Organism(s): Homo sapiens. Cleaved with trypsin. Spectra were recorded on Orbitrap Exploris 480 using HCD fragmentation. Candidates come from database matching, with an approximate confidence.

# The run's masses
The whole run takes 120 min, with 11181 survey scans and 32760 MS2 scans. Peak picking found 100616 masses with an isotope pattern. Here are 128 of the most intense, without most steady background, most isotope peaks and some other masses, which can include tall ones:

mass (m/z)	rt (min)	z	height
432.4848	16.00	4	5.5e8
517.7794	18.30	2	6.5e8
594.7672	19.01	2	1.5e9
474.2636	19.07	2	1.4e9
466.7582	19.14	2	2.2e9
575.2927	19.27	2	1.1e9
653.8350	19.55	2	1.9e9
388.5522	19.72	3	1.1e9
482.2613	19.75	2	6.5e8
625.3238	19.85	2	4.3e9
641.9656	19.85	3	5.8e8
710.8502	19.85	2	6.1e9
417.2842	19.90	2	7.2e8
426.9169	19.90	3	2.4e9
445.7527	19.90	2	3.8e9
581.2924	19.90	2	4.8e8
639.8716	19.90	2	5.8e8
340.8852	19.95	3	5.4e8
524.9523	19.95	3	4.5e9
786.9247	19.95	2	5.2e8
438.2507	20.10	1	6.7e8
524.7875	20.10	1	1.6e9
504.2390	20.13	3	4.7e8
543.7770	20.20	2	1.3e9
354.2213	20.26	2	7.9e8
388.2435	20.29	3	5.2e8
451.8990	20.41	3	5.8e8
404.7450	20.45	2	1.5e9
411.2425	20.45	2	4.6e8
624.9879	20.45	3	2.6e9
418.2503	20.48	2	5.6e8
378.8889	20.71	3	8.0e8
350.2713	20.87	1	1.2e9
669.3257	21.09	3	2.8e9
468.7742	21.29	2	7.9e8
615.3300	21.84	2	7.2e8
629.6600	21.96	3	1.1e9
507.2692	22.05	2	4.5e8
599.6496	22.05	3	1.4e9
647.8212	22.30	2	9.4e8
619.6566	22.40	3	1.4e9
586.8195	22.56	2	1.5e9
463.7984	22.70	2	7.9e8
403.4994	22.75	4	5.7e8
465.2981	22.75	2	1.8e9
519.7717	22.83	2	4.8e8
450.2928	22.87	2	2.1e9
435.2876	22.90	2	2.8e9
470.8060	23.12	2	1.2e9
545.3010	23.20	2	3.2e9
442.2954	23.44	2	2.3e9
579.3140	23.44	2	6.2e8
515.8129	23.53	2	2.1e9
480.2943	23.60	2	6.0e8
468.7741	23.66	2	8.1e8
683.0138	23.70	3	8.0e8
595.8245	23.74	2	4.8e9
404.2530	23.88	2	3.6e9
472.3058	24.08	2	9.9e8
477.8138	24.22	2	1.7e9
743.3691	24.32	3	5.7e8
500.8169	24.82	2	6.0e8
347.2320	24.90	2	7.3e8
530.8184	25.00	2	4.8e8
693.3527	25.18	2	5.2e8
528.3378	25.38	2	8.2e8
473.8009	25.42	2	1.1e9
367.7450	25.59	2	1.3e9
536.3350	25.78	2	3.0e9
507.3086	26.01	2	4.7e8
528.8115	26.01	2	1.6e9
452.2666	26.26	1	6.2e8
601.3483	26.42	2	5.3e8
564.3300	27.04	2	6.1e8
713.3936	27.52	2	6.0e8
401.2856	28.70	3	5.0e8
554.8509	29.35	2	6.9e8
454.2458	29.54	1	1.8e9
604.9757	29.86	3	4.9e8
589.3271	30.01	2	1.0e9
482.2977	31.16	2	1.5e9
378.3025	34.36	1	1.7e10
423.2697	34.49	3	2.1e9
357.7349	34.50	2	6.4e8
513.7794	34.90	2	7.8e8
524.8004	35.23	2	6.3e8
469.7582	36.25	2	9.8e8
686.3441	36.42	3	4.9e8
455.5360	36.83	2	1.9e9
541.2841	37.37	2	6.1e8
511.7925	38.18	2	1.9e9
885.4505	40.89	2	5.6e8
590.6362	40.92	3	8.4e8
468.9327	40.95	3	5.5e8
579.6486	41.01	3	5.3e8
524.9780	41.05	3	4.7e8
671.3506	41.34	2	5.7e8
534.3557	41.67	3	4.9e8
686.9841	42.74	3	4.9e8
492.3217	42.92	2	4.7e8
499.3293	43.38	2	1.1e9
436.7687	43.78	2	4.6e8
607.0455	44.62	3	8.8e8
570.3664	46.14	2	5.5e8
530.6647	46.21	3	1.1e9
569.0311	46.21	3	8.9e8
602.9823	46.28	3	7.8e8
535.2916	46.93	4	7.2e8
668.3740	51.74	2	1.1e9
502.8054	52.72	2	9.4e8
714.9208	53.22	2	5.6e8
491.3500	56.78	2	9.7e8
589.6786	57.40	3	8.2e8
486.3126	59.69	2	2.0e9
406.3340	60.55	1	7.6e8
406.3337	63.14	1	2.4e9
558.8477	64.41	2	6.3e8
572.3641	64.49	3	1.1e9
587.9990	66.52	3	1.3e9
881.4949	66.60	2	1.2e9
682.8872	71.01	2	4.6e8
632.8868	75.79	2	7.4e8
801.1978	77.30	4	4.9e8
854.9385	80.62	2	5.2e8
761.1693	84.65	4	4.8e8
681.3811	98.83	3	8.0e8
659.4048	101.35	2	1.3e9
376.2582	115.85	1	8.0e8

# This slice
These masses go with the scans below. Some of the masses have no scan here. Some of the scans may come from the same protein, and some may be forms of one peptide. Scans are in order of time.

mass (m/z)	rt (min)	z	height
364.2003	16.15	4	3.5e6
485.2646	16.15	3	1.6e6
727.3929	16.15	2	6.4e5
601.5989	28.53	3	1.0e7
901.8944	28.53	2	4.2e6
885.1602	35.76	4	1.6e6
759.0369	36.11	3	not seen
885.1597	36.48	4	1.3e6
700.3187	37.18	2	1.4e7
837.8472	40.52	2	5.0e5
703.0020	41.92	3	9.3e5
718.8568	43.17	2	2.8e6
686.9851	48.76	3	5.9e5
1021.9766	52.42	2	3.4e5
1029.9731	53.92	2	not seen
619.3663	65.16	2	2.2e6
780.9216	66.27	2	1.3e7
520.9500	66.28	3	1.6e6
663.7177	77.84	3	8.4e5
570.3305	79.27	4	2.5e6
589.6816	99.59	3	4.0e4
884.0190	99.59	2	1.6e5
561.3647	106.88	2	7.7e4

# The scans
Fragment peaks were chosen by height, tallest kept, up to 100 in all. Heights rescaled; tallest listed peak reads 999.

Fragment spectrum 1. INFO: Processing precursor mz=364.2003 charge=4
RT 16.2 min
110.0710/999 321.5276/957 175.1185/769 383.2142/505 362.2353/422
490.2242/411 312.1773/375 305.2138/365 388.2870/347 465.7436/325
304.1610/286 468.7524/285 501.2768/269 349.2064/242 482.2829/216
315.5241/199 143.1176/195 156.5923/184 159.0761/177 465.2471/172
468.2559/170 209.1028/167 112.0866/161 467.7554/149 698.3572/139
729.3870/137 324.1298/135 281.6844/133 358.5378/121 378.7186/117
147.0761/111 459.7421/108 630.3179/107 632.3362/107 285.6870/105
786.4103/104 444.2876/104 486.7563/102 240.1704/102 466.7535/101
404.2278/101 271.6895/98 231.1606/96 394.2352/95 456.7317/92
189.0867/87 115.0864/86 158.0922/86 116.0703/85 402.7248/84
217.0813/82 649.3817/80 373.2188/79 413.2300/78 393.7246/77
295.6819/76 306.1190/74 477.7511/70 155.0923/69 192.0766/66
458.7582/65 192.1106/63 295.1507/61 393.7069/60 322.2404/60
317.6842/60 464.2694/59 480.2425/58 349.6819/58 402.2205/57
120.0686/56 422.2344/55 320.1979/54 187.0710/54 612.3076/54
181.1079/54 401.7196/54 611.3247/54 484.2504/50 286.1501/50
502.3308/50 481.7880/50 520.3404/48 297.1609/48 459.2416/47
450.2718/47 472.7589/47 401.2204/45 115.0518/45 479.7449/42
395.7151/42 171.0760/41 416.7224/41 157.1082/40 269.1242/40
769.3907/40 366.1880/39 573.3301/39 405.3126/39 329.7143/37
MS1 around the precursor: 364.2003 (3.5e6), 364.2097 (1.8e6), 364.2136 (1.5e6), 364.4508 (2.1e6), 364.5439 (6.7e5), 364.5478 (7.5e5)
Annotated peaks:
* 110.0710 = H immonium
* 112.0866 = R-NH3 immonium
* 156.5923 = y2^2
* 157.1082 = y1-H2O
* 158.0922 = y1-NH3
* 159.0761 = a2
* 175.1185 = y1
* 187.0710 = b2
* 192.1106 = y3^2
* 295.1507 = y2-NH3
* 297.1609 = y5-H2O^2
* 305.2138 = cleaved tag
* 306.1190 = b3-H2O
* 312.1773 = y2
* 317.6842 = y8^4
* 324.1298 = b3
* 349.6819 = y6^2
* 366.1880 = y3-NH3
* 378.7186 = b4^2
* 383.2142 = y3
* 413.2300 = b5-H2O^2
* 422.2344 = b5^2
* 464.2694 = y4-H2O
* 477.7511 = b6-H2O^2
* 482.2829 = y4
* 486.7563 = b6^2
* 611.3247 = y5
* 649.3817 = internal K(tmtpro)SE
* 698.3572 = y6
Putative IDs:
1. DAHK(tmtpro)SEVAHR (99%)
Source protein: Albumin (ALB, P02768)

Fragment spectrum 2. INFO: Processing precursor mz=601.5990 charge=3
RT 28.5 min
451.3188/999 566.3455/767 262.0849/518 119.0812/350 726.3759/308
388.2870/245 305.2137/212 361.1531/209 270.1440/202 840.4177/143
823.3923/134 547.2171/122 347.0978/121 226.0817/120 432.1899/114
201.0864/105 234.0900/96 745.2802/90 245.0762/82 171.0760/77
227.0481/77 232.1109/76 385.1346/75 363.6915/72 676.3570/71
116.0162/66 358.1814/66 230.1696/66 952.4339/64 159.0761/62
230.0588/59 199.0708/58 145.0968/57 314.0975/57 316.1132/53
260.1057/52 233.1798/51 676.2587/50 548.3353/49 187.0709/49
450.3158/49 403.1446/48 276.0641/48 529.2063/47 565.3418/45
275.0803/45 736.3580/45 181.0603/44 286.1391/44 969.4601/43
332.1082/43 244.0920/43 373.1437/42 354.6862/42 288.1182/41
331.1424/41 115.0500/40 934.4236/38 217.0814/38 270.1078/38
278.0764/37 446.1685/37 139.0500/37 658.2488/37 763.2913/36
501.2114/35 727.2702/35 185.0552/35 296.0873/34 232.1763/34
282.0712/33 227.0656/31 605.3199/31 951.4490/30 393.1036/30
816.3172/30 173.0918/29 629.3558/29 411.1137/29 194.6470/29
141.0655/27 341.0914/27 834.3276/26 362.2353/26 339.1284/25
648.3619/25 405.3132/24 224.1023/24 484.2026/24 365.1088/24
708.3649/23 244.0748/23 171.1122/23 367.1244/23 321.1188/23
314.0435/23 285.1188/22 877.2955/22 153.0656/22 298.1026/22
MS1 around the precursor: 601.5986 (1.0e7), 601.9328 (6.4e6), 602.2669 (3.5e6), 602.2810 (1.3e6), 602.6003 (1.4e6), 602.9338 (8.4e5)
Annotated peaks:
* 141.0655 = internal SA-H2O
* 159.0761 = internal SA
* 171.1122 = internal VA
* 173.0918 = internal AE-CO
* 187.0709 = internal AD
* 199.0708 = internal ES-H2O
* 201.0864 = internal AE
* 217.0814 = internal ES
* 226.0817 = internal EN-H2O
* 227.0656 = internal DE-H2O
* 232.1109 = internal C(cam)V-CO
* 234.0900 = a2
* 244.0748 = b2-H2O
* 244.0920 = internal EN
* 245.0762 = internal DE
* 260.1057 = internal C(cam)V
* 262.0849 = b2
* 270.1078 = internal ESA-H2O
* 275.0803 = internal NC(cam)
* 276.0641 = internal C(cam)D
* 286.1391 = internal VAD
* 288.1182 = internal ESA
* 298.1026 = internal ADE-H2O
* 305.2137 = cleaved tag
* 314.0975 = internal DES-H2O
* 316.1132 = internal ADE
* 331.1424 = internal C(cam)VA
* 332.1082 = internal DES
* 354.6862 = y3-H2O^2
* 361.1531 = b3
* 363.6915 = y3^2
* 403.1446 = internal ADES
* 432.1899 = b4
* 446.1685 = internal C(cam)VAD
* 451.3188 = y1
* 529.2063 = b5-H2O
* 547.2171 = b5
* 548.3353 = y2-H2O
* 566.3455 = y2
* 658.2488 = b6-H2O
* 676.2587 = b6
* 708.3649 = y3-H2O
* 726.3759 = y3
* 745.2802 = b7-H2O
* 763.2913 = b7
* 816.3172 = b8-H2O
* 823.3923 = y4-NH3
* 834.3276 = b8
* 840.4177 = y4
* 951.4490 = y5-H2O
* 952.4339 = y5-NH3
* 969.4601 = y5
Putative IDs:
1. TC(cam)VADESAENC(cam)DK(tmtpro) (99%)
Source protein: Albumin (ALB, P02768)

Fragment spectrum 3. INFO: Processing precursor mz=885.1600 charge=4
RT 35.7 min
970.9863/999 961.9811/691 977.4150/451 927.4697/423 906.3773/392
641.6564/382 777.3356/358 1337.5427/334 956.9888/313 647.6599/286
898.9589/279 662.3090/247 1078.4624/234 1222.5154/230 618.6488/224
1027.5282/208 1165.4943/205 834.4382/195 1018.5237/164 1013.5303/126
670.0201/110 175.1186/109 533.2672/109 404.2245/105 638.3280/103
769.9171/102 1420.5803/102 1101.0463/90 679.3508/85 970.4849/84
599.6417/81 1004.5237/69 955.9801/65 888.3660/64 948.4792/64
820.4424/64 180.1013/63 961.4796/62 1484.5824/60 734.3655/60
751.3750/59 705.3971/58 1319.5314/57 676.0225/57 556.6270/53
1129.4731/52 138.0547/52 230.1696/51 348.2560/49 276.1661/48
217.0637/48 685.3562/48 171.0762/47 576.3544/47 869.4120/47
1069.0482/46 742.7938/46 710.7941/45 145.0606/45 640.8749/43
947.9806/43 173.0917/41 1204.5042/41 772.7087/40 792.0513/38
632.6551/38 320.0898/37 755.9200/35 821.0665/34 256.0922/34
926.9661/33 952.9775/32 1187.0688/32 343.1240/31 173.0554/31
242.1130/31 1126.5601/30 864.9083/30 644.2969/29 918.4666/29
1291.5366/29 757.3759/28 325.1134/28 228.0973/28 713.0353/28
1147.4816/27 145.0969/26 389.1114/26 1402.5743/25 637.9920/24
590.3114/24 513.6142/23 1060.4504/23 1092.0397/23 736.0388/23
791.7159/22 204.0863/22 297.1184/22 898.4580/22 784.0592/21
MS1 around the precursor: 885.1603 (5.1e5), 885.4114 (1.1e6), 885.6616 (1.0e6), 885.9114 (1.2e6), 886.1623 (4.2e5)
Annotated peaks:
* 145.0606 = internal GS
* 145.0969 = internal TA-CO
* 173.0554 = internal N(deam)G
* 173.0917 = internal TA
* 175.1186 = y1
* 276.1661 = y2
* 320.0898 = internal M(ox)N(deam)G
* 404.2245 = y3
* 513.6142 = b7^3
* 533.2672 = y4
* 556.6270 = b8^3
* 576.3544 = b4^2
* 599.6417 = b9^3
* 618.6488 = b10^3
* 640.8749 = b5^2
* 644.2969 = y5-H2O
* 647.6599 = b11^3
* 662.3090 = y5
* 685.3562 = b12^3
* 705.3971 = b6^2
* 710.7941 = y13-CH4SO^2
* 734.3655 = b13^3
* 742.7938 = y13^2
* 769.9171 = b7^2
* 772.7087 = b14^3
* 777.3356 = y6
* 791.7159 = b15^3
* 792.0513 = b15^3 M+1
* 834.4382 = b8^2
* 888.3660 = y7-H2O
* 898.9589 = b9^2
* 906.3773 = y7
* 918.4666 = b10-H2O^2
* 927.4697 = b10^2
* 961.9811 = b11-H2O^2
* 970.9863 = b11^2
* 977.4150 = y8
* 1018.5237 = b12-H2O^2
* 1027.5282 = b12^2
* 1060.4504 = y9-H2O
* 1078.4624 = y9
* 1092.0397 = b13-H2O^2
* 1101.0463 = b13^2
* 1147.4816 = y10-H2O
* 1165.4943 = y10
* 1187.0688 = b15^2
* 1204.5042 = y11-H2O
* 1222.5154 = y11
* 1319.5314 = y12-H2O
* 1337.5427 = y12
* 1420.5803 = y13-CH4SO
* 1484.5824 = y13
Putative IDs:
1. (tmtpro)-K(tmtpro)REEEEEEEGSIM(ox)N(deam)GSTAEDEEQTR (99%)
Source protein: Nexilin (NEXN, Q0ZGT2)

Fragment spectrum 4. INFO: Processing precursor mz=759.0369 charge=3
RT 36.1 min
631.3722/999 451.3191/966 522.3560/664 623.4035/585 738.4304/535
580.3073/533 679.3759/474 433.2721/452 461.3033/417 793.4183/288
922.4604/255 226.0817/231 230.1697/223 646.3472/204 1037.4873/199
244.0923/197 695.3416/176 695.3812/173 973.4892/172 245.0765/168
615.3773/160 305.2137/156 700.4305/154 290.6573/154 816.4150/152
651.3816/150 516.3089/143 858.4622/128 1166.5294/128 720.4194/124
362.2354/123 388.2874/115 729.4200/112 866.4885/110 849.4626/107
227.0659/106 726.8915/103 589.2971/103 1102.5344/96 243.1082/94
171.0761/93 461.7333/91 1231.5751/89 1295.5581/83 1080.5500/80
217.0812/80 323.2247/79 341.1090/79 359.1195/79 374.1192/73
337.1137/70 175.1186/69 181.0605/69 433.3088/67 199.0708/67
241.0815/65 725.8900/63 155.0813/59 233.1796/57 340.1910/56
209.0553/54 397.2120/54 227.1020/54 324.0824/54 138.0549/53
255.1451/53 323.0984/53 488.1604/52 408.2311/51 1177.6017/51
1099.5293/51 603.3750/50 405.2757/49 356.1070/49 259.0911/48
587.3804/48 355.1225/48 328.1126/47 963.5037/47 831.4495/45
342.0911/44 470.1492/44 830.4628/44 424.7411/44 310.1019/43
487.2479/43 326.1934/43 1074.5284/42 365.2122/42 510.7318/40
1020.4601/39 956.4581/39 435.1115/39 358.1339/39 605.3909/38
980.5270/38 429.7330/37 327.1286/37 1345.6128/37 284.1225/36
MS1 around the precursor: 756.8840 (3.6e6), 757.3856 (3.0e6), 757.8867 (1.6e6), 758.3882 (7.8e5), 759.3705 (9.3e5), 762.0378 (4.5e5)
Annotated peaks:
* 199.0708 = internal DT-H2O
* 217.0812 = internal DT
* 226.0817 = internal NE-H2O
* 227.0659 = internal ED-H2O
* 241.0815 = internal EE-H2O
* 243.1082 = internal NQ
* 244.0923 = internal NE
* 245.0765 = internal ED
* 259.0911 = internal EE
* 305.2137 = cleaved tag
* 341.1090 = internal NED-H2O
* 356.1070 = internal EDE-H2O
* 358.1339 = internal NQD
* 359.1195 = internal NED
* 374.1192 = internal EDE
* 405.2757 = a1
* 424.7411 = y5-H2O^2
* 433.2721 = b1
* 433.3088 = y1-H2O
* 451.3191 = y1
* 488.1604 = internal NEDE
* 516.3089 = b2-CH4SO
* 522.3560 = y2
* 580.3073 = b2
* 605.3909 = y3-H2O
* 615.3773 = b3-CH4SO
* 623.4035 = y3
* 651.3816 = a3
* 679.3759 = b3
* 720.4194 = y4-H2O
* 729.4200 = b4-CH4SO
* 738.4304 = y4
* 793.4183 = b4
* 849.4626 = y5-NH3
* 858.4622 = b5-CH4SO
* 866.4885 = y5
* 922.4604 = b5
* 963.5037 = y6-NH3
* 973.4892 = b6-CH4SO
* 980.5270 = y6
* 1020.4601 = b6-NH3
* 1037.4873 = b6
* 1102.5344 = b7-CH4SO
* 1166.5294 = b7
* 1231.5751 = b8-CH4SO
* 1345.6128 = b9-CH4SO
Putative IDs:
1. (tmtpro)-QM(ox)VNEDEENQDTAK(tmtpro) (99%)
Source protein: Nexilin (NEXN, Q0ZGT2)

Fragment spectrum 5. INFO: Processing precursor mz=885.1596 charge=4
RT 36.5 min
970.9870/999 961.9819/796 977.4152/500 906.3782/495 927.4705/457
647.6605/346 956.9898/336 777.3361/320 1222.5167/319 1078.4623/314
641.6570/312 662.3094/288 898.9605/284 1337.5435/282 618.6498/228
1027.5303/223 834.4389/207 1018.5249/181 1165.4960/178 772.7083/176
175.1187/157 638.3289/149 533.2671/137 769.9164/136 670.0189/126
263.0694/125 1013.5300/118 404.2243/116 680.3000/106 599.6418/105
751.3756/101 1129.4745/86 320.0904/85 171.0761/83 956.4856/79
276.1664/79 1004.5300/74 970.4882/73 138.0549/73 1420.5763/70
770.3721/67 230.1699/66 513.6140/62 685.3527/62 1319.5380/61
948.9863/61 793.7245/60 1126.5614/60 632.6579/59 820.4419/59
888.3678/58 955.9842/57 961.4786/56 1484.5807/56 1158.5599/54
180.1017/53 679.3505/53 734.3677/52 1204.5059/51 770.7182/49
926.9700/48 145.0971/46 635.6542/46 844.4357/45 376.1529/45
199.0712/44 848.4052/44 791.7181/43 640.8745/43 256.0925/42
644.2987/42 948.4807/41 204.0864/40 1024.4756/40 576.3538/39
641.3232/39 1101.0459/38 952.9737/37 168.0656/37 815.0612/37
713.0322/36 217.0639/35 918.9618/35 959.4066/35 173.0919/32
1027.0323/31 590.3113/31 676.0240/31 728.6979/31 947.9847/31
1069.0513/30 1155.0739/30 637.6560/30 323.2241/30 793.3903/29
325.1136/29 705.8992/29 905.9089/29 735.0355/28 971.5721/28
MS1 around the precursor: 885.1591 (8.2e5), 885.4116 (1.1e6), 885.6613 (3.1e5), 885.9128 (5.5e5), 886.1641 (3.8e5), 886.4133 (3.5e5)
The same precursor as scan 3. The peaks in common include that scan's y6, y7, y8, y9, y10, y11, y12 and y13.
Annotated peaks:
* 145.0971 = internal TA-CO
* 173.0919 = internal TA
* 175.1187 = y1
* 263.0694 = internal M(ox)N(deam)
* 276.1664 = y2
* 320.0904 = internal M(ox)N(deam)G
* 376.1529 = internal IM(ox)N(deam)
* 404.2243 = y3
* 513.6140 = b7^3
* 533.2671 = y4
* 576.3538 = b4^2
* 599.6418 = b9^3
* 618.6498 = b10^3
* 640.8745 = b5^2
* 644.2987 = y5-H2O
* 647.6605 = b11^3
* 662.3094 = y5
* 685.3527 = b12^3
* 734.3677 = b13^3
* 769.9164 = b7^2
* 772.7083 = b14^3
* 777.3361 = y6
* 791.7181 = b15^3
* 834.4389 = b8^2
* 888.3678 = y7-H2O
* 898.9605 = b9^2
* 906.3782 = y7
* 918.9618 = b10-NH3^2
* 927.4705 = b10^2
* 959.4066 = y8-H2O
* 961.9819 = b11-H2O^2
* 970.9870 = b11^2
* 977.4152 = y8
* 1018.5249 = b12-H2O^2
* 1027.5303 = b12^2
* 1078.4623 = y9
* 1101.0459 = b13^2
* 1158.5599 = b14^2
* 1165.4960 = y10
* 1204.5059 = y11-H2O
* 1222.5167 = y11
* 1319.5380 = y12-H2O
* 1337.5435 = y12
* 1420.5763 = y13-CH4SO
* 1484.5807 = y13
Putative IDs:
1. (tmtpro)-K(tmtpro)REEEEEEEGSIM(ox)N(deam)GSTAEDEEQTR (99%)
Source protein: Nexilin (NEXN, Q0ZGT2)

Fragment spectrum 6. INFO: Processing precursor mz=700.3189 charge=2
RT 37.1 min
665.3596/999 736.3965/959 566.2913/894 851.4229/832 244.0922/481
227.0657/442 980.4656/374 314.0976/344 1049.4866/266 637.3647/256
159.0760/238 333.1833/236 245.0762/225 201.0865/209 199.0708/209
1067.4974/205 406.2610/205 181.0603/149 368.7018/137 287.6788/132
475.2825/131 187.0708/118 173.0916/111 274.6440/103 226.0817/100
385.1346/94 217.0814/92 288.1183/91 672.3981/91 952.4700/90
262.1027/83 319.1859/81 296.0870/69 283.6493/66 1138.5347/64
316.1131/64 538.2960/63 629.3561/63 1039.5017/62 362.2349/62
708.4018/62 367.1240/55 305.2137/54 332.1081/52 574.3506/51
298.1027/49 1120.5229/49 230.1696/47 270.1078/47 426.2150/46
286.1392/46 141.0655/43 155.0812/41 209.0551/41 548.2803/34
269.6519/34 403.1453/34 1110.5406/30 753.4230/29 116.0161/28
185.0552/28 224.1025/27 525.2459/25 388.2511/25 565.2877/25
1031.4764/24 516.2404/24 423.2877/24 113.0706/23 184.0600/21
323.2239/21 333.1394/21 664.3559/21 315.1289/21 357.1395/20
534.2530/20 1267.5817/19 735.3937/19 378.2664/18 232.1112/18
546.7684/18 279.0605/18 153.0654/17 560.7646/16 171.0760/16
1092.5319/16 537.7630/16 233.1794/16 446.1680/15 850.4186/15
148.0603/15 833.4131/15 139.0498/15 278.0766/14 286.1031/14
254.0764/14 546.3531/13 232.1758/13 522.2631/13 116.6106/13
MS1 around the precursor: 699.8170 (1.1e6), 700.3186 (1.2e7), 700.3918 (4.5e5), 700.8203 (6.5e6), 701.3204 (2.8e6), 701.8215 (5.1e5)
Annotated peaks:
* 141.0655 = internal SA-H2O
* 159.0760 = internal SA
* 173.0916 = internal AE-CO
* 187.0708 = internal AD
* 199.0708 = internal ES-H2O
* 201.0865 = internal AE
* 217.0814 = internal ES
* 244.0922 = y2-H2O
* 245.0762 = y2-NH3
* 262.1027 = y2
* 270.1078 = internal ESA-H2O
* 286.1392 = internal VAD
* 288.1183 = internal ESA
* 305.2137 = cleaved tag
* 314.0976 = internal DES-H2O
* 315.1289 = y3-H2O
* 316.1131 = y3-NH3
* 332.1081 = internal DES
* 333.1394 = y3
* 378.2664 = a1
* 403.1453 = y4-NH3
* 406.2610 = b1
* 446.1680 = internal C(cam)VAD
* 538.2960 = a2
* 548.2803 = b2-H2O
* 566.2913 = b2
* 637.3647 = a3
* 665.3596 = b3
* 708.4018 = a4
* 736.3965 = b4
* 833.4131 = b5-H2O
* 851.4229 = b5
* 952.4700 = a6
* 980.4656 = b6
* 1039.5017 = a7
* 1049.4866 = b7-H2O
* 1067.4974 = b7
* 1110.5406 = a8
* 1120.5229 = b8-H2O
* 1138.5347 = b8
* 1267.5817 = b9
Putative IDs:
1. (tmtpro)-TC(cam)VADESAEN (99%)
Source protein: Albumin (ALB, P02768)

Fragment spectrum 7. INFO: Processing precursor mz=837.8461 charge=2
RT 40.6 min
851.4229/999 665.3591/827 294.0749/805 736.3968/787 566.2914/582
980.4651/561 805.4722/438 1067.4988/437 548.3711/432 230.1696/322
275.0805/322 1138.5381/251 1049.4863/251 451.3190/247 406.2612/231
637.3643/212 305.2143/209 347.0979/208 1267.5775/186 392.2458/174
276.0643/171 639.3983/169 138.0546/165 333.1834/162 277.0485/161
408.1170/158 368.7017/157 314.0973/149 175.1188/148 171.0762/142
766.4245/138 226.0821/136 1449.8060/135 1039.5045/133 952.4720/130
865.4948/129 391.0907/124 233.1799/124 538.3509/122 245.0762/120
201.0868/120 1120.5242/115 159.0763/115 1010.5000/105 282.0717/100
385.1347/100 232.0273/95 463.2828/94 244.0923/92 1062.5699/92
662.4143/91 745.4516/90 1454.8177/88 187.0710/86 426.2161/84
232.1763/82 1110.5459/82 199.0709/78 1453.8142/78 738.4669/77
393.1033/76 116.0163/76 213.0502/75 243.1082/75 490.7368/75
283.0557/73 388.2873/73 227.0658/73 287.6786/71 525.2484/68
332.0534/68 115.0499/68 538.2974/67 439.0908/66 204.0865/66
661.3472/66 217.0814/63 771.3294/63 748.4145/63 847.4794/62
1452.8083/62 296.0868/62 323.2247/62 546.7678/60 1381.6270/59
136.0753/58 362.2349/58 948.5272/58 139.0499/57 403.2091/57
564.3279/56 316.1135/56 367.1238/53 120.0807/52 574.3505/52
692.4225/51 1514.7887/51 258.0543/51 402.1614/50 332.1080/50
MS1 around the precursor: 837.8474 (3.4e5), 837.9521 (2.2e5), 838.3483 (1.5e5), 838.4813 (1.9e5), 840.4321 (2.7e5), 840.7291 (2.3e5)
Relative to scan 6, the neutral mass is about 275.05 Da heavier. Shared peaks include scan 6's b2, b3, b4, b5, b6, b7, b8 and b9.
Annotated peaks:
* 159.0763 = internal SA
* 187.0710 = internal AD
* 199.0709 = internal ES-H2O
* 201.0868 = internal AE
* 217.0814 = internal ES
* 226.0821 = internal EN-H2O
* 227.0658 = internal DE-H2O
* 244.0923 = internal EN
* 245.0762 = internal DE
* 275.0805 = internal NC(cam)
* 276.0643 = y2-H2O
* 294.0749 = y2
* 305.2143 = cleaved tag
* 314.0973 = internal DES-H2O
* 316.1135 = internal ADE
* 332.1080 = internal DES
* 391.0907 = y3-NH3
* 402.1614 = internal SAEN
* 406.2612 = b1
* 408.1170 = y3
* 538.2974 = a2
* 566.2914 = b2
* 637.3643 = a3
* 665.3591 = b3
* 736.3968 = b4
* 851.4229 = b5
* 952.4720 = a6
* 980.4651 = b6
* 1039.5045 = a7
* 1049.4863 = b7-H2O
* 1067.4988 = b7
* 1110.5459 = a8
* 1120.5242 = b8-H2O
* 1138.5381 = b8
* 1267.5775 = b9
* 1381.6270 = b10
Putative IDs:
1. (tmtpro)-TC(cam)VADESAENC(cam)D (99%)
Source protein: Albumin (ALB, P02768)

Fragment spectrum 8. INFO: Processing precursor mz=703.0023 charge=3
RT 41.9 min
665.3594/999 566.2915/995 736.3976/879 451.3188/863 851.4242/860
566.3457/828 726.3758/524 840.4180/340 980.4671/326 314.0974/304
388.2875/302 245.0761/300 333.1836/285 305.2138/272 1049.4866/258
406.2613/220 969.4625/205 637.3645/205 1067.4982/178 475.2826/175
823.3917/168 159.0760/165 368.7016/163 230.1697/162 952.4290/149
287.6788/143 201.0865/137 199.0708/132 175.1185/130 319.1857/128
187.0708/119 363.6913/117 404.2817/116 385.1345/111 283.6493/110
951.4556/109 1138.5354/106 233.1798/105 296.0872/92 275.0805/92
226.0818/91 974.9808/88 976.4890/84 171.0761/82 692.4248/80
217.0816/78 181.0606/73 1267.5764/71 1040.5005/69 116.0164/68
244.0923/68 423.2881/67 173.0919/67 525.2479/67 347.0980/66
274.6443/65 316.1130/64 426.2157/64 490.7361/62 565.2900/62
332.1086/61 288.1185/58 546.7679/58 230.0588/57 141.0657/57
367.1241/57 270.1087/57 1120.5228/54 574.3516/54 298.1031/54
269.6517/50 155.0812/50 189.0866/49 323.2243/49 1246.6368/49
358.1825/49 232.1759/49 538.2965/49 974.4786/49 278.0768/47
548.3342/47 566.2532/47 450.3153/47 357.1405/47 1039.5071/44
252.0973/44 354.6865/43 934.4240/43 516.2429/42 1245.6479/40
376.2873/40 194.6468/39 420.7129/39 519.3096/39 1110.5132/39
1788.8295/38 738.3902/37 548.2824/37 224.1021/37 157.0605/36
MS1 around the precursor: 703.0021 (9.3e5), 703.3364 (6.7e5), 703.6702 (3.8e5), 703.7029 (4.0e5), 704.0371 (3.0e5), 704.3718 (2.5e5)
Compared with scan 2, the neutral mass is about 304.21 Da heavier. Shared peaks include scan 2's y1, y2, y3, y3^2, y4 and y5. Moved by the same mass: that scan's b2 to 566.2915, b3 to 665.3594, b4 to 736.3976, b5 to 851.4242, b6 to 980.4671.
Annotated peaks:
* 141.0657 = internal SA-H2O
* 159.0760 = internal SA
* 173.0919 = internal AE-CO
* 187.0708 = internal AD
* 189.0866 = internal ES-CO
* 199.0708 = internal ES-H2O
* 201.0865 = internal AE
* 217.0816 = internal ES
* 226.0818 = internal EN-H2O
* 244.0923 = internal EN
* 245.0761 = internal DE
* 270.1087 = internal ESA-H2O
* 275.0805 = internal NC(cam)
* 288.1185 = internal ESA
* 298.1031 = internal ADE-H2O
* 305.2138 = cleaved tag
* 314.0974 = internal DES-H2O
* 316.1130 = internal ADE
* 332.1086 = internal DES
* 354.6865 = y3-H2O^2
* 363.6913 = y3^2
* 406.2613 = b1
* 420.7129 = y4^2
* 451.3188 = y1
* 538.2965 = a2
* 548.2824 = b2-H2O
* 548.3342 = y2-H2O
* 566.2915 = b2
* 566.3457 = y2
* 637.3645 = a3
* 665.3594 = b3
* 726.3758 = y3
* 736.3976 = b4
* 823.3917 = y4-NH3
* 840.4180 = y4
* 851.4242 = b5
* 951.4556 = y5-H2O
* 952.4290 = y5-NH3
* 969.4625 = y5
* 980.4671 = b6
* 1039.5071 = a7
* 1040.5005 = y6
* 1049.4866 = b7-H2O
* 1067.4982 = b7
* 1110.5132 = y7-NH3
* 1120.5228 = b8-H2O
* 1138.5354 = b8
* 1267.5764 = b9
Putative IDs:
1. (tmtpro)-TC(cam)VADESAENC(cam)DK(tmtpro) (99%)
Source protein: Albumin (ALB, P02768)

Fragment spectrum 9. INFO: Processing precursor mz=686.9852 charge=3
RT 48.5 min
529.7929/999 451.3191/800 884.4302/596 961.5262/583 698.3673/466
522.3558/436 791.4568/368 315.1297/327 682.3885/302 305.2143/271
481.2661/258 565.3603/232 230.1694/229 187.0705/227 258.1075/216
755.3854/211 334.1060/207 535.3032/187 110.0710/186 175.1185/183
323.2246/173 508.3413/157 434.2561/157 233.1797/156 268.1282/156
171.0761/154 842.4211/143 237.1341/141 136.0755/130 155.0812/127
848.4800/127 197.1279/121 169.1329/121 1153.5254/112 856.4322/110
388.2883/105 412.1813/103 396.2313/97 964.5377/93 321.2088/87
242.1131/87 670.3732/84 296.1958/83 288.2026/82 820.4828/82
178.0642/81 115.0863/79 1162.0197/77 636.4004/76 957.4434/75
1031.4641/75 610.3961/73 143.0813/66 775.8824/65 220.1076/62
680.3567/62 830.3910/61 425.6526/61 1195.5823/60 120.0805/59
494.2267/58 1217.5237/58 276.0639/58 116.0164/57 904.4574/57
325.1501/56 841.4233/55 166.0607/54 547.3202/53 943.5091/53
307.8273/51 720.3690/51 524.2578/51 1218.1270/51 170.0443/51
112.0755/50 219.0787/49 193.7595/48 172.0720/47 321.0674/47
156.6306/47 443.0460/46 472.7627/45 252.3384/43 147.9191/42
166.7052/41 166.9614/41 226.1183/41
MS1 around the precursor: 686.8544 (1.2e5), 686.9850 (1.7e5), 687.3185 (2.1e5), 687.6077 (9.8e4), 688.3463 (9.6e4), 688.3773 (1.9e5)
Annotated peaks:
* 136.0755 = Y immonium
* 305.2143 = cleaved tag
* 334.1060 = internal GEM(ox)
* 434.2561 = b1
* 451.3191 = y1
* 522.3558 = y2
* 535.3032 = b2
* 670.3732 = a3
* 680.3567 = b3-H2O
* 682.3885 = y3
* 698.3673 = b3
* 755.3854 = b4
* 842.4211 = y4
* 856.4322 = a5
* 884.4302 = b5
* 957.4434 = y5
* 1031.4641 = b6
* 1153.5254 = b8-CH4SO
* 1217.5237 = b8
Putative IDs:
1. (tmtpro)-ETYGEM(ox)ADC(cam)C(cam)AK(tmtpro) (99%)
Source protein: Albumin (ALB, P02768)

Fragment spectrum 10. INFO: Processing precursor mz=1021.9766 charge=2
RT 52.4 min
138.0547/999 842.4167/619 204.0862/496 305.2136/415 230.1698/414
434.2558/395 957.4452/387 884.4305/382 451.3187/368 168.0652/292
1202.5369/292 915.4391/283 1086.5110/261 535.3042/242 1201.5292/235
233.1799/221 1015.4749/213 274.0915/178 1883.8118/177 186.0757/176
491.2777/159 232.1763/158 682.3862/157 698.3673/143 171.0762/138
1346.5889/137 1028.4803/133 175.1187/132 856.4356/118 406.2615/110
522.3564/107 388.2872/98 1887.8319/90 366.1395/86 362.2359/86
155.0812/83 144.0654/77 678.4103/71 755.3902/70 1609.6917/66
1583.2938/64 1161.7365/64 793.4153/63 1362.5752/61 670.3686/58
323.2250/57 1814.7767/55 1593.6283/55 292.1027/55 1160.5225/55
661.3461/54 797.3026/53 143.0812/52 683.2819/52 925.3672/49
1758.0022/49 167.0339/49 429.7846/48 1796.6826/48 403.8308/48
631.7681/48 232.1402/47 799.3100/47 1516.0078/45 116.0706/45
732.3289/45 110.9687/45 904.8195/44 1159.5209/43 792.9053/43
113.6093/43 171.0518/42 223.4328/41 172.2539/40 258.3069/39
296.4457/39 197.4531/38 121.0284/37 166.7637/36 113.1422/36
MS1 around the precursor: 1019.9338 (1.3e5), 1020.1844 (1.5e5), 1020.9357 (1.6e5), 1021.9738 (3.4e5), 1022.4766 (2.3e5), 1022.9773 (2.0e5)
Against scan 9, this peptide measures about 16.00 Da lighter. Recurring here: that scan's b3, b4, b5, y1, y2, y3, y4 and y5. Moved by the same mass: that scan's b6 to 1015.4749, b8 to 1201.5292.
Annotated peaks:
* 305.2136 = cleaved tag
* 406.2615 = a1
* 434.2558 = b1
* 451.3187 = y1
* 522.3564 = y2
* 535.3042 = b2
* 670.3686 = a3
* 682.3862 = y3
* 698.3673 = b3
* 755.3902 = b4
* 842.4167 = y4
* 856.4356 = a5
* 884.4305 = b5
* 957.4452 = y5
* 1015.4749 = b6
* 1028.4803 = y6
* 1086.5110 = b7
* 1159.5209 = y7
* 1160.5225 = y7 M+1
* 1201.5292 = b8
* 1202.5369 = b8 M+1
* 1609.6917 = y11
Putative IDs:
1. (tmtpro)-ETYGEMADC(cam)C(cam)AK(tmtpro) (99%)
Source protein: Albumin (ALB, P02768)

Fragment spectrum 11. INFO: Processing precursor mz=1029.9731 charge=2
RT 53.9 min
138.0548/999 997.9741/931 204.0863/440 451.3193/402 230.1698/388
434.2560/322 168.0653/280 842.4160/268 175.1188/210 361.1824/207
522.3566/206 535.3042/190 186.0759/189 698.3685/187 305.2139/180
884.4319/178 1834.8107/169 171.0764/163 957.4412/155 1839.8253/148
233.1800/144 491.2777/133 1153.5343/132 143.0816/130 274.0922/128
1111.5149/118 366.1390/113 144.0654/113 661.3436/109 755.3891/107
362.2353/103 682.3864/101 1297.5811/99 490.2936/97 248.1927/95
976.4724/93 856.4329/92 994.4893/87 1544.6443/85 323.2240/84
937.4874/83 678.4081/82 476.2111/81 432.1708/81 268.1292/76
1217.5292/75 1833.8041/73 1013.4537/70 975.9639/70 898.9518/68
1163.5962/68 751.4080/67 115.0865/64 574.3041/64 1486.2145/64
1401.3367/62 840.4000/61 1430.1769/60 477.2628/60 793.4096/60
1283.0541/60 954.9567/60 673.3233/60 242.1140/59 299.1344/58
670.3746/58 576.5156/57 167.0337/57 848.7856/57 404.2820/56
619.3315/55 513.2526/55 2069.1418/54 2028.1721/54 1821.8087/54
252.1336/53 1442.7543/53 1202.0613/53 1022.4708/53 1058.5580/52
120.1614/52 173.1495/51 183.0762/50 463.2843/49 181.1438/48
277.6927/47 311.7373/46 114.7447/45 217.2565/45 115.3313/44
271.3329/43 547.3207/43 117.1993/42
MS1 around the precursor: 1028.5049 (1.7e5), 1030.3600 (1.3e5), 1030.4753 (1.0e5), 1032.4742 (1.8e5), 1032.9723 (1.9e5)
The same neutral mass as scan 9, in a different charge state, but 5 min later. The peaks in common include that scan's b4, b5, b8, y1, y2, y3, y4 and y5.
Annotated peaks:
* 305.2139 = cleaved tag
* 434.2560 = b1
* 451.3193 = y1
* 522.3566 = y2
* 535.3042 = b2
* 670.3746 = a3
* 682.3864 = y3
* 698.3685 = b3
* 755.3891 = b4
* 842.4160 = y4
* 856.4329 = a5
* 884.4319 = b5
* 957.4412 = y5
* 997.9741 = p-CH4SO^2
* 1013.4537 = b6-H2O
* 1111.5149 = y7-CH4SO
* 1153.5343 = b8-CH4SO
* 1217.5292 = b8
* 1297.5811 = y9-CH4SO
Putative IDs:
1. (tmtpro)-ETYGEM(ox)ADC(cam)C(cam)AK(tmtpro) (99%)
Source protein: Albumin (ALB, P02768)

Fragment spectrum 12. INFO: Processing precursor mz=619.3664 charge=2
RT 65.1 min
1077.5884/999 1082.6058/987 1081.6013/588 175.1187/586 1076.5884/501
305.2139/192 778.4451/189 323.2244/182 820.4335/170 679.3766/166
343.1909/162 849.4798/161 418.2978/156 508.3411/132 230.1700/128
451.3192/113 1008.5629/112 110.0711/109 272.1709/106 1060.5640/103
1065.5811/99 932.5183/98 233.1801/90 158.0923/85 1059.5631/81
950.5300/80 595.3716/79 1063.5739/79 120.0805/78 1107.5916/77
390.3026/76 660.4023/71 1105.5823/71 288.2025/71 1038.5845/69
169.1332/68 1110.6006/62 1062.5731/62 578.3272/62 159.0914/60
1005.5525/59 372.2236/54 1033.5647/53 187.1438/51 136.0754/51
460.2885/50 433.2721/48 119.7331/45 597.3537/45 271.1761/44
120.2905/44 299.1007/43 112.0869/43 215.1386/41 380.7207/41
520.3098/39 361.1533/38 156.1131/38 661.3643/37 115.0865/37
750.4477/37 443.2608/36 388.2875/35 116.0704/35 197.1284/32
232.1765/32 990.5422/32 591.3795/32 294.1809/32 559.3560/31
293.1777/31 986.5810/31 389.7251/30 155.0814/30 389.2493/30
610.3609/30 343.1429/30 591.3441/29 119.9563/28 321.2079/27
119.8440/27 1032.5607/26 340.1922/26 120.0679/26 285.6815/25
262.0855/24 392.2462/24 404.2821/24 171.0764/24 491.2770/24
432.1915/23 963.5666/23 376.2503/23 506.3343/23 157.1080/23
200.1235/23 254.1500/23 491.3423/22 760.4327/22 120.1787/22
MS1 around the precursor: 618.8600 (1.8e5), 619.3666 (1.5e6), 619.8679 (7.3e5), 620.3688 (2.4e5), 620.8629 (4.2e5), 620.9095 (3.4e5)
Annotated peaks:
* 112.0869 = R-NH3 immonium
* 157.1080 = y1-H2O
* 158.0923 = y1-NH3
* 175.1187 = y1
* 271.1761 = y2-NH3
* 288.2025 = y2
* 305.2139 = cleaved tag
* 343.1429 = internal C(cam)TV-H2O
* 361.1533 = internal C(cam)TV
* 372.2236 = y3-NH3
* 389.2493 = y3
* 390.3026 = a1
* 418.2978 = b1
* 432.1915 = internal C(cam)TVA
* 443.2608 = y4-NH3
* 460.2885 = y4
* 559.3560 = y5
* 578.3272 = b2
* 610.3609 = p-H2O^2
* 660.4023 = y6
* 661.3643 = b3-H2O
* 679.3766 = b3
* 750.4477 = a4
* 760.4327 = b4-H2O
* 778.4451 = b4
* 820.4335 = y7
* 849.4798 = b5
* 932.5183 = b6-H2O
* 950.5300 = b6
Putative IDs:
1. (tmtpro)-LC(cam)TVATLR (99%)
Source protein: Albumin (ALB, P02768)

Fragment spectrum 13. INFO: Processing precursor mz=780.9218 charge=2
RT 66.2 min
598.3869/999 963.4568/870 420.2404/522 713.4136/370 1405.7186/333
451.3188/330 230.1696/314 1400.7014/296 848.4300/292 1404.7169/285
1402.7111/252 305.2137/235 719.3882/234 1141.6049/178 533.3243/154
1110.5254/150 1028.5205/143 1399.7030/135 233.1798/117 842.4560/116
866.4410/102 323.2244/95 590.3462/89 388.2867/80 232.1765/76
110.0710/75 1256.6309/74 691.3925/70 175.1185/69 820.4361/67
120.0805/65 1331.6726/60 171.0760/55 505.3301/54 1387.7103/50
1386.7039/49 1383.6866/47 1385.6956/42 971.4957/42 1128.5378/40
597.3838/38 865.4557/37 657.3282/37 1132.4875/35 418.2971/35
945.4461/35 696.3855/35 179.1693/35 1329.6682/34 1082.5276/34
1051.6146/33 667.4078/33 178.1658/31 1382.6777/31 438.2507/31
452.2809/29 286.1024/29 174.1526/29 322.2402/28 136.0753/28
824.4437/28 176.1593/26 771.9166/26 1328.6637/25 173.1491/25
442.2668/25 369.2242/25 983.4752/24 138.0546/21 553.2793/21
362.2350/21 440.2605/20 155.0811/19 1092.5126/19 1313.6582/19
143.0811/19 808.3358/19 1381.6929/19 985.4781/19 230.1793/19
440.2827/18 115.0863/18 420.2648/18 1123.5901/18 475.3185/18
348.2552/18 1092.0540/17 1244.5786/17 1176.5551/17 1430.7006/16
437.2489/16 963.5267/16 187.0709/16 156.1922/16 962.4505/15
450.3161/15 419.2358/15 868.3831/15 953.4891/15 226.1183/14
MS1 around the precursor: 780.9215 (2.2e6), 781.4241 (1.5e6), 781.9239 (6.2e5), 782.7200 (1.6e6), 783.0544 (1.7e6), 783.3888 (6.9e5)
Annotated peaks:
* 120.0805 = F immonium
* 187.0709 = internal GE
* 305.2137 = cleaved tag
* 420.2404 = b1
* 451.3188 = y1
* 505.3301 = a2
* 533.3243 = b2
* 590.3462 = b3
* 598.3869 = y2
* 691.3925 = a4
* 696.3855 = y3-NH3
* 713.4136 = y3
* 719.3882 = b4
* 771.9166 = p-H2O^2
* 820.4361 = a5
* 824.4437 = y4-H2O
* 842.4560 = y4
* 848.4300 = b5
* 945.4461 = b6-H2O
* 953.4891 = y5-H2O
* 963.4568 = b6
* 971.4957 = y5
* 1028.5205 = y6
* 1082.5276 = a7
* 1092.5126 = b7-H2O
* 1110.5254 = b7
* 1123.5901 = y7-H2O
* 1141.6049 = y7
Putative IDs:
1. (tmtpro)-DLGEEN(deam)FK(tmtpro) (99%)
Source protein: Albumin (ALB, P02768)

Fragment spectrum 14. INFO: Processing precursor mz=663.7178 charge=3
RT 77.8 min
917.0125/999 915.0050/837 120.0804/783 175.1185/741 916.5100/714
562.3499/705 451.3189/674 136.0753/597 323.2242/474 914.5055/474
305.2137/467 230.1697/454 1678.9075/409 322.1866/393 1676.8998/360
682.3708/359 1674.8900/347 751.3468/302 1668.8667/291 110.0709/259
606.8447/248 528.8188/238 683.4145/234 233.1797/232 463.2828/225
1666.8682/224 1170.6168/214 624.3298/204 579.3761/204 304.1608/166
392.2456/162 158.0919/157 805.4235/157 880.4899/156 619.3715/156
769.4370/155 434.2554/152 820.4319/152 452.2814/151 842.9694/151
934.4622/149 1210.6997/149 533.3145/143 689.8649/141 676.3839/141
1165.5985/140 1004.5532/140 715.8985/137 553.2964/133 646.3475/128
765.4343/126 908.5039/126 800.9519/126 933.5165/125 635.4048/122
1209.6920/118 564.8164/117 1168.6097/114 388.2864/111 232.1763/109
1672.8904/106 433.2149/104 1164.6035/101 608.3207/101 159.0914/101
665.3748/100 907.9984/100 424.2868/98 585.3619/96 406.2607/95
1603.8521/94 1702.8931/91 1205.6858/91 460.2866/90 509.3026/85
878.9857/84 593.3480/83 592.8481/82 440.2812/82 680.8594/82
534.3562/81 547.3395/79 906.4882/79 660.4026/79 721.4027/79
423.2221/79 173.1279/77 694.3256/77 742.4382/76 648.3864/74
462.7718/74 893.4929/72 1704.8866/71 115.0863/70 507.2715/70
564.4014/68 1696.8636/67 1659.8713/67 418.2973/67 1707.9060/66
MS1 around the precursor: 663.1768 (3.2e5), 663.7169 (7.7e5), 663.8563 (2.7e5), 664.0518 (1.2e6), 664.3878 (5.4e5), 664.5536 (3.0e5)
Relative to scan 12, this peptide measures about 751.41 Da heavier. The peaks in common include that scan's y1, y4, y6 and y7.
Annotated peaks:
* 120.0804 = F immonium
* 158.0919 = y1-NH3
* 175.1185 = y1
* 305.2137 = cleaved tag
* 424.2868 = a1
* 452.2814 = b1
* 460.2866 = y4
* 509.3026 = b2
* 528.8188 = b4^2
* 585.3619 = b5^2
* 624.3298 = b3
* 660.4026 = y6
* 665.3748 = b6^2
* 683.4145 = y9^2
* 715.8985 = b7^2
* 765.4343 = b8^2
* 769.4370 = y11^2
* 800.9519 = b9^2
* 820.4319 = y7
* 842.9694 = b10-NH3^2
* 933.5165 = y8
Putative IDs:
1. (tmtpro)-FGDK(tmtpro)LC(cam)TVATLR (99%)
Source protein: Albumin (ALB, P02768)

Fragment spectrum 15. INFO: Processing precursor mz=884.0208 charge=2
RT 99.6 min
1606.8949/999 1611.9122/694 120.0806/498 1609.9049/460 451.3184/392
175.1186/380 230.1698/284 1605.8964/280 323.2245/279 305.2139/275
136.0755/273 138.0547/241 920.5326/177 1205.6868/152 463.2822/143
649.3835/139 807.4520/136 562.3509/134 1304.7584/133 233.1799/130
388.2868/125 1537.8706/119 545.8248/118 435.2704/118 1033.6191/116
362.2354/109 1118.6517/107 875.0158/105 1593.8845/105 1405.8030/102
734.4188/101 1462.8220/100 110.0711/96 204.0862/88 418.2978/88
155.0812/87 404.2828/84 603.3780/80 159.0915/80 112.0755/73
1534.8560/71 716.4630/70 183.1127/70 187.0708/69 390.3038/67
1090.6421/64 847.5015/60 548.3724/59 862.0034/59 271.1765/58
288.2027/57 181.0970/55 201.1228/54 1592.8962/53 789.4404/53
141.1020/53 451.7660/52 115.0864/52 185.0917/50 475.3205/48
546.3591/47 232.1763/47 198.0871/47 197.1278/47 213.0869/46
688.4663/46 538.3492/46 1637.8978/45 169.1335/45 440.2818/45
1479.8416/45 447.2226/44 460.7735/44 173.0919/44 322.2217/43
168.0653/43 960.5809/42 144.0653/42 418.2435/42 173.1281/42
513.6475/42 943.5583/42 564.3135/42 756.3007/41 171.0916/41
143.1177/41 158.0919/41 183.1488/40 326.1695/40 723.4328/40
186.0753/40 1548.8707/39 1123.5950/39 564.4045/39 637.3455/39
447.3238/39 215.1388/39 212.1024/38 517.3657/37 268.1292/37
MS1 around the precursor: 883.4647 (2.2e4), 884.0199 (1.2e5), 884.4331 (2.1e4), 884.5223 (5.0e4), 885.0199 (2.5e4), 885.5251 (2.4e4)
Annotated peaks:
* 120.0806 = F immonium
* 158.0919 = y1-NH3
* 175.1186 = y1
* 271.1765 = y2-NH3
* 288.2027 = y2
* 305.2139 = cleaved tag
* 362.2354 = b1
* 418.2435 = y3-NH3
* 435.2704 = y3
* 447.2226 = internal GLEF
* 463.2822 = b2
* 562.3509 = b3
* 564.3135 = y4
* 649.3835 = b4
* 734.4188 = y6
* 789.4404 = b6-H2O
* 807.4520 = b6
* 847.5015 = y7
* 875.0158 = p-H2O^2
* 920.5326 = b7
* 943.5583 = y8-NH3
* 960.5809 = y8
* 1033.6191 = b8
* 1090.6421 = b9
* 1118.6517 = y10
* 1205.6868 = y11
* 1304.7584 = y12
* 1405.8030 = y13
* 1479.8416 = b12
Putative IDs:
1. (tmtpro)-GTVSGTLIGLEFIR (99%)
Source protein: Proprotein convertase subtilisin/kexin type 9 (PCSK9, Q8NBP7)

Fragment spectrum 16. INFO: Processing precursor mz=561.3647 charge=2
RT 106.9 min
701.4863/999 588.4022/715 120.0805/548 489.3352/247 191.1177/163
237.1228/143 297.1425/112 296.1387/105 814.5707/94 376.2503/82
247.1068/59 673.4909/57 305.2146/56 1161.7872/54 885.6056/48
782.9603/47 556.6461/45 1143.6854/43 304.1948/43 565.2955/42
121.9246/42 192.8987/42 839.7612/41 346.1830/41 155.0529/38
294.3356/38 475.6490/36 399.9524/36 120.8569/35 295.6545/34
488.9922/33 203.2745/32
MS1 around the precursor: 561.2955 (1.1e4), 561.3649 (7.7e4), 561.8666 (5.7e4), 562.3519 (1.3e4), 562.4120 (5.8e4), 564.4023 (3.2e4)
Annotated peaks:
* 120.0805 = F immonium
* 237.1228 = y2
* 305.2146 = cleaved tag
* 376.2503 = b1
* 489.3352 = b2
* 588.4022 = b3
* 673.4909 = a4
* 701.4863 = b4
* 814.5707 = b5
* 885.6056 = b6
Putative IDs:
1. (tmtpro)-ALVLIAFA (99%)
Source protein: Albumin (ALB, P02768)

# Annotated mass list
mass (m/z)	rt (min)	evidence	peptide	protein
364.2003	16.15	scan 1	DAHK(tmtpro)SEVAHR	ALB
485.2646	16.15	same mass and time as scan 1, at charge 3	DAHK(tmtpro)SEVAHR	ALB
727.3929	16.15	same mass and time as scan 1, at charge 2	DAHK(tmtpro)SEVAHR	ALB
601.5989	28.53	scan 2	TC(cam)VADESAENC(cam)DK(tmtpro)	ALB
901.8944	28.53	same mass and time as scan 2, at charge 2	TC(cam)VADESAENC(cam)DK(tmtpro)	ALB
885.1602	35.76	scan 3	(tmtpro)-K(tmtpro)REEEEEEEGSIM(ox)N(deam)GSTAEDEEQTR	NEXN
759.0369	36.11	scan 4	(tmtpro)-QM(ox)VNEDEENQDTAK(tmtpro)	NEXN
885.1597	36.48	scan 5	(tmtpro)-K(tmtpro)REEEEEEEGSIM(ox)N(deam)GSTAEDEEQTR	NEXN
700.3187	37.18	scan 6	(tmtpro)-TC(cam)VADESAEN	ALB
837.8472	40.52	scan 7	(tmtpro)-TC(cam)VADESAENC(cam)D	ALB
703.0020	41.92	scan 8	(tmtpro)-TC(cam)VADESAENC(cam)DK(tmtpro)	ALB
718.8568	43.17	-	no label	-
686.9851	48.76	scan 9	(tmtpro)-ETYGEM(ox)ADC(cam)C(cam)AK(tmtpro)	ALB
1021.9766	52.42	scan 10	(tmtpro)-ETYGEMADC(cam)C(cam)AK(tmtpro)	ALB
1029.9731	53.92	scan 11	(tmtpro)-ETYGEM(ox)ADC(cam)C(cam)AK(tmtpro)	ALB
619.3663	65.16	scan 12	(tmtpro)-LC(cam)TVATLR	ALB
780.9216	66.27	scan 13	(tmtpro)-DLGEEN(deam)FK(tmtpro)	ALB
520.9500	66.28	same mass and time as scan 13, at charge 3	(tmtpro)-DLGEEN(deam)FK(tmtpro)	ALB
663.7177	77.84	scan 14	(tmtpro)-FGDK(tmtpro)LC(cam)TVATLR	ALB
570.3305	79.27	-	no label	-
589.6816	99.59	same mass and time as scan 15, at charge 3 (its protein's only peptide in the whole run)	(tmtpro)-GTVSGTLIGLEFIR	PCSK9 (rests on one peptide)
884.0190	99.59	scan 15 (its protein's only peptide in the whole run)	(tmtpro)-GTVSGTLIGLEFIR	PCSK9 (rests on one peptide)
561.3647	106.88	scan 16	(tmtpro)-ALVLIAFA	ALB

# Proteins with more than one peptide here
- Scans 1, 2, 6, 7, 8, 9, 10, 11, 12, 13, 14 and 16: 9 peptides of Albumin (ALB, P02768). These scans cover residues 25-34, 37-52, 76-88 and 94-117 of its 609 residues.
- Scans 3, 4 and 5: 2 peptides of Nexilin (NEXN, Q0ZGT2). These scans cover residues 287-300 and 554-578 of its 675 residues.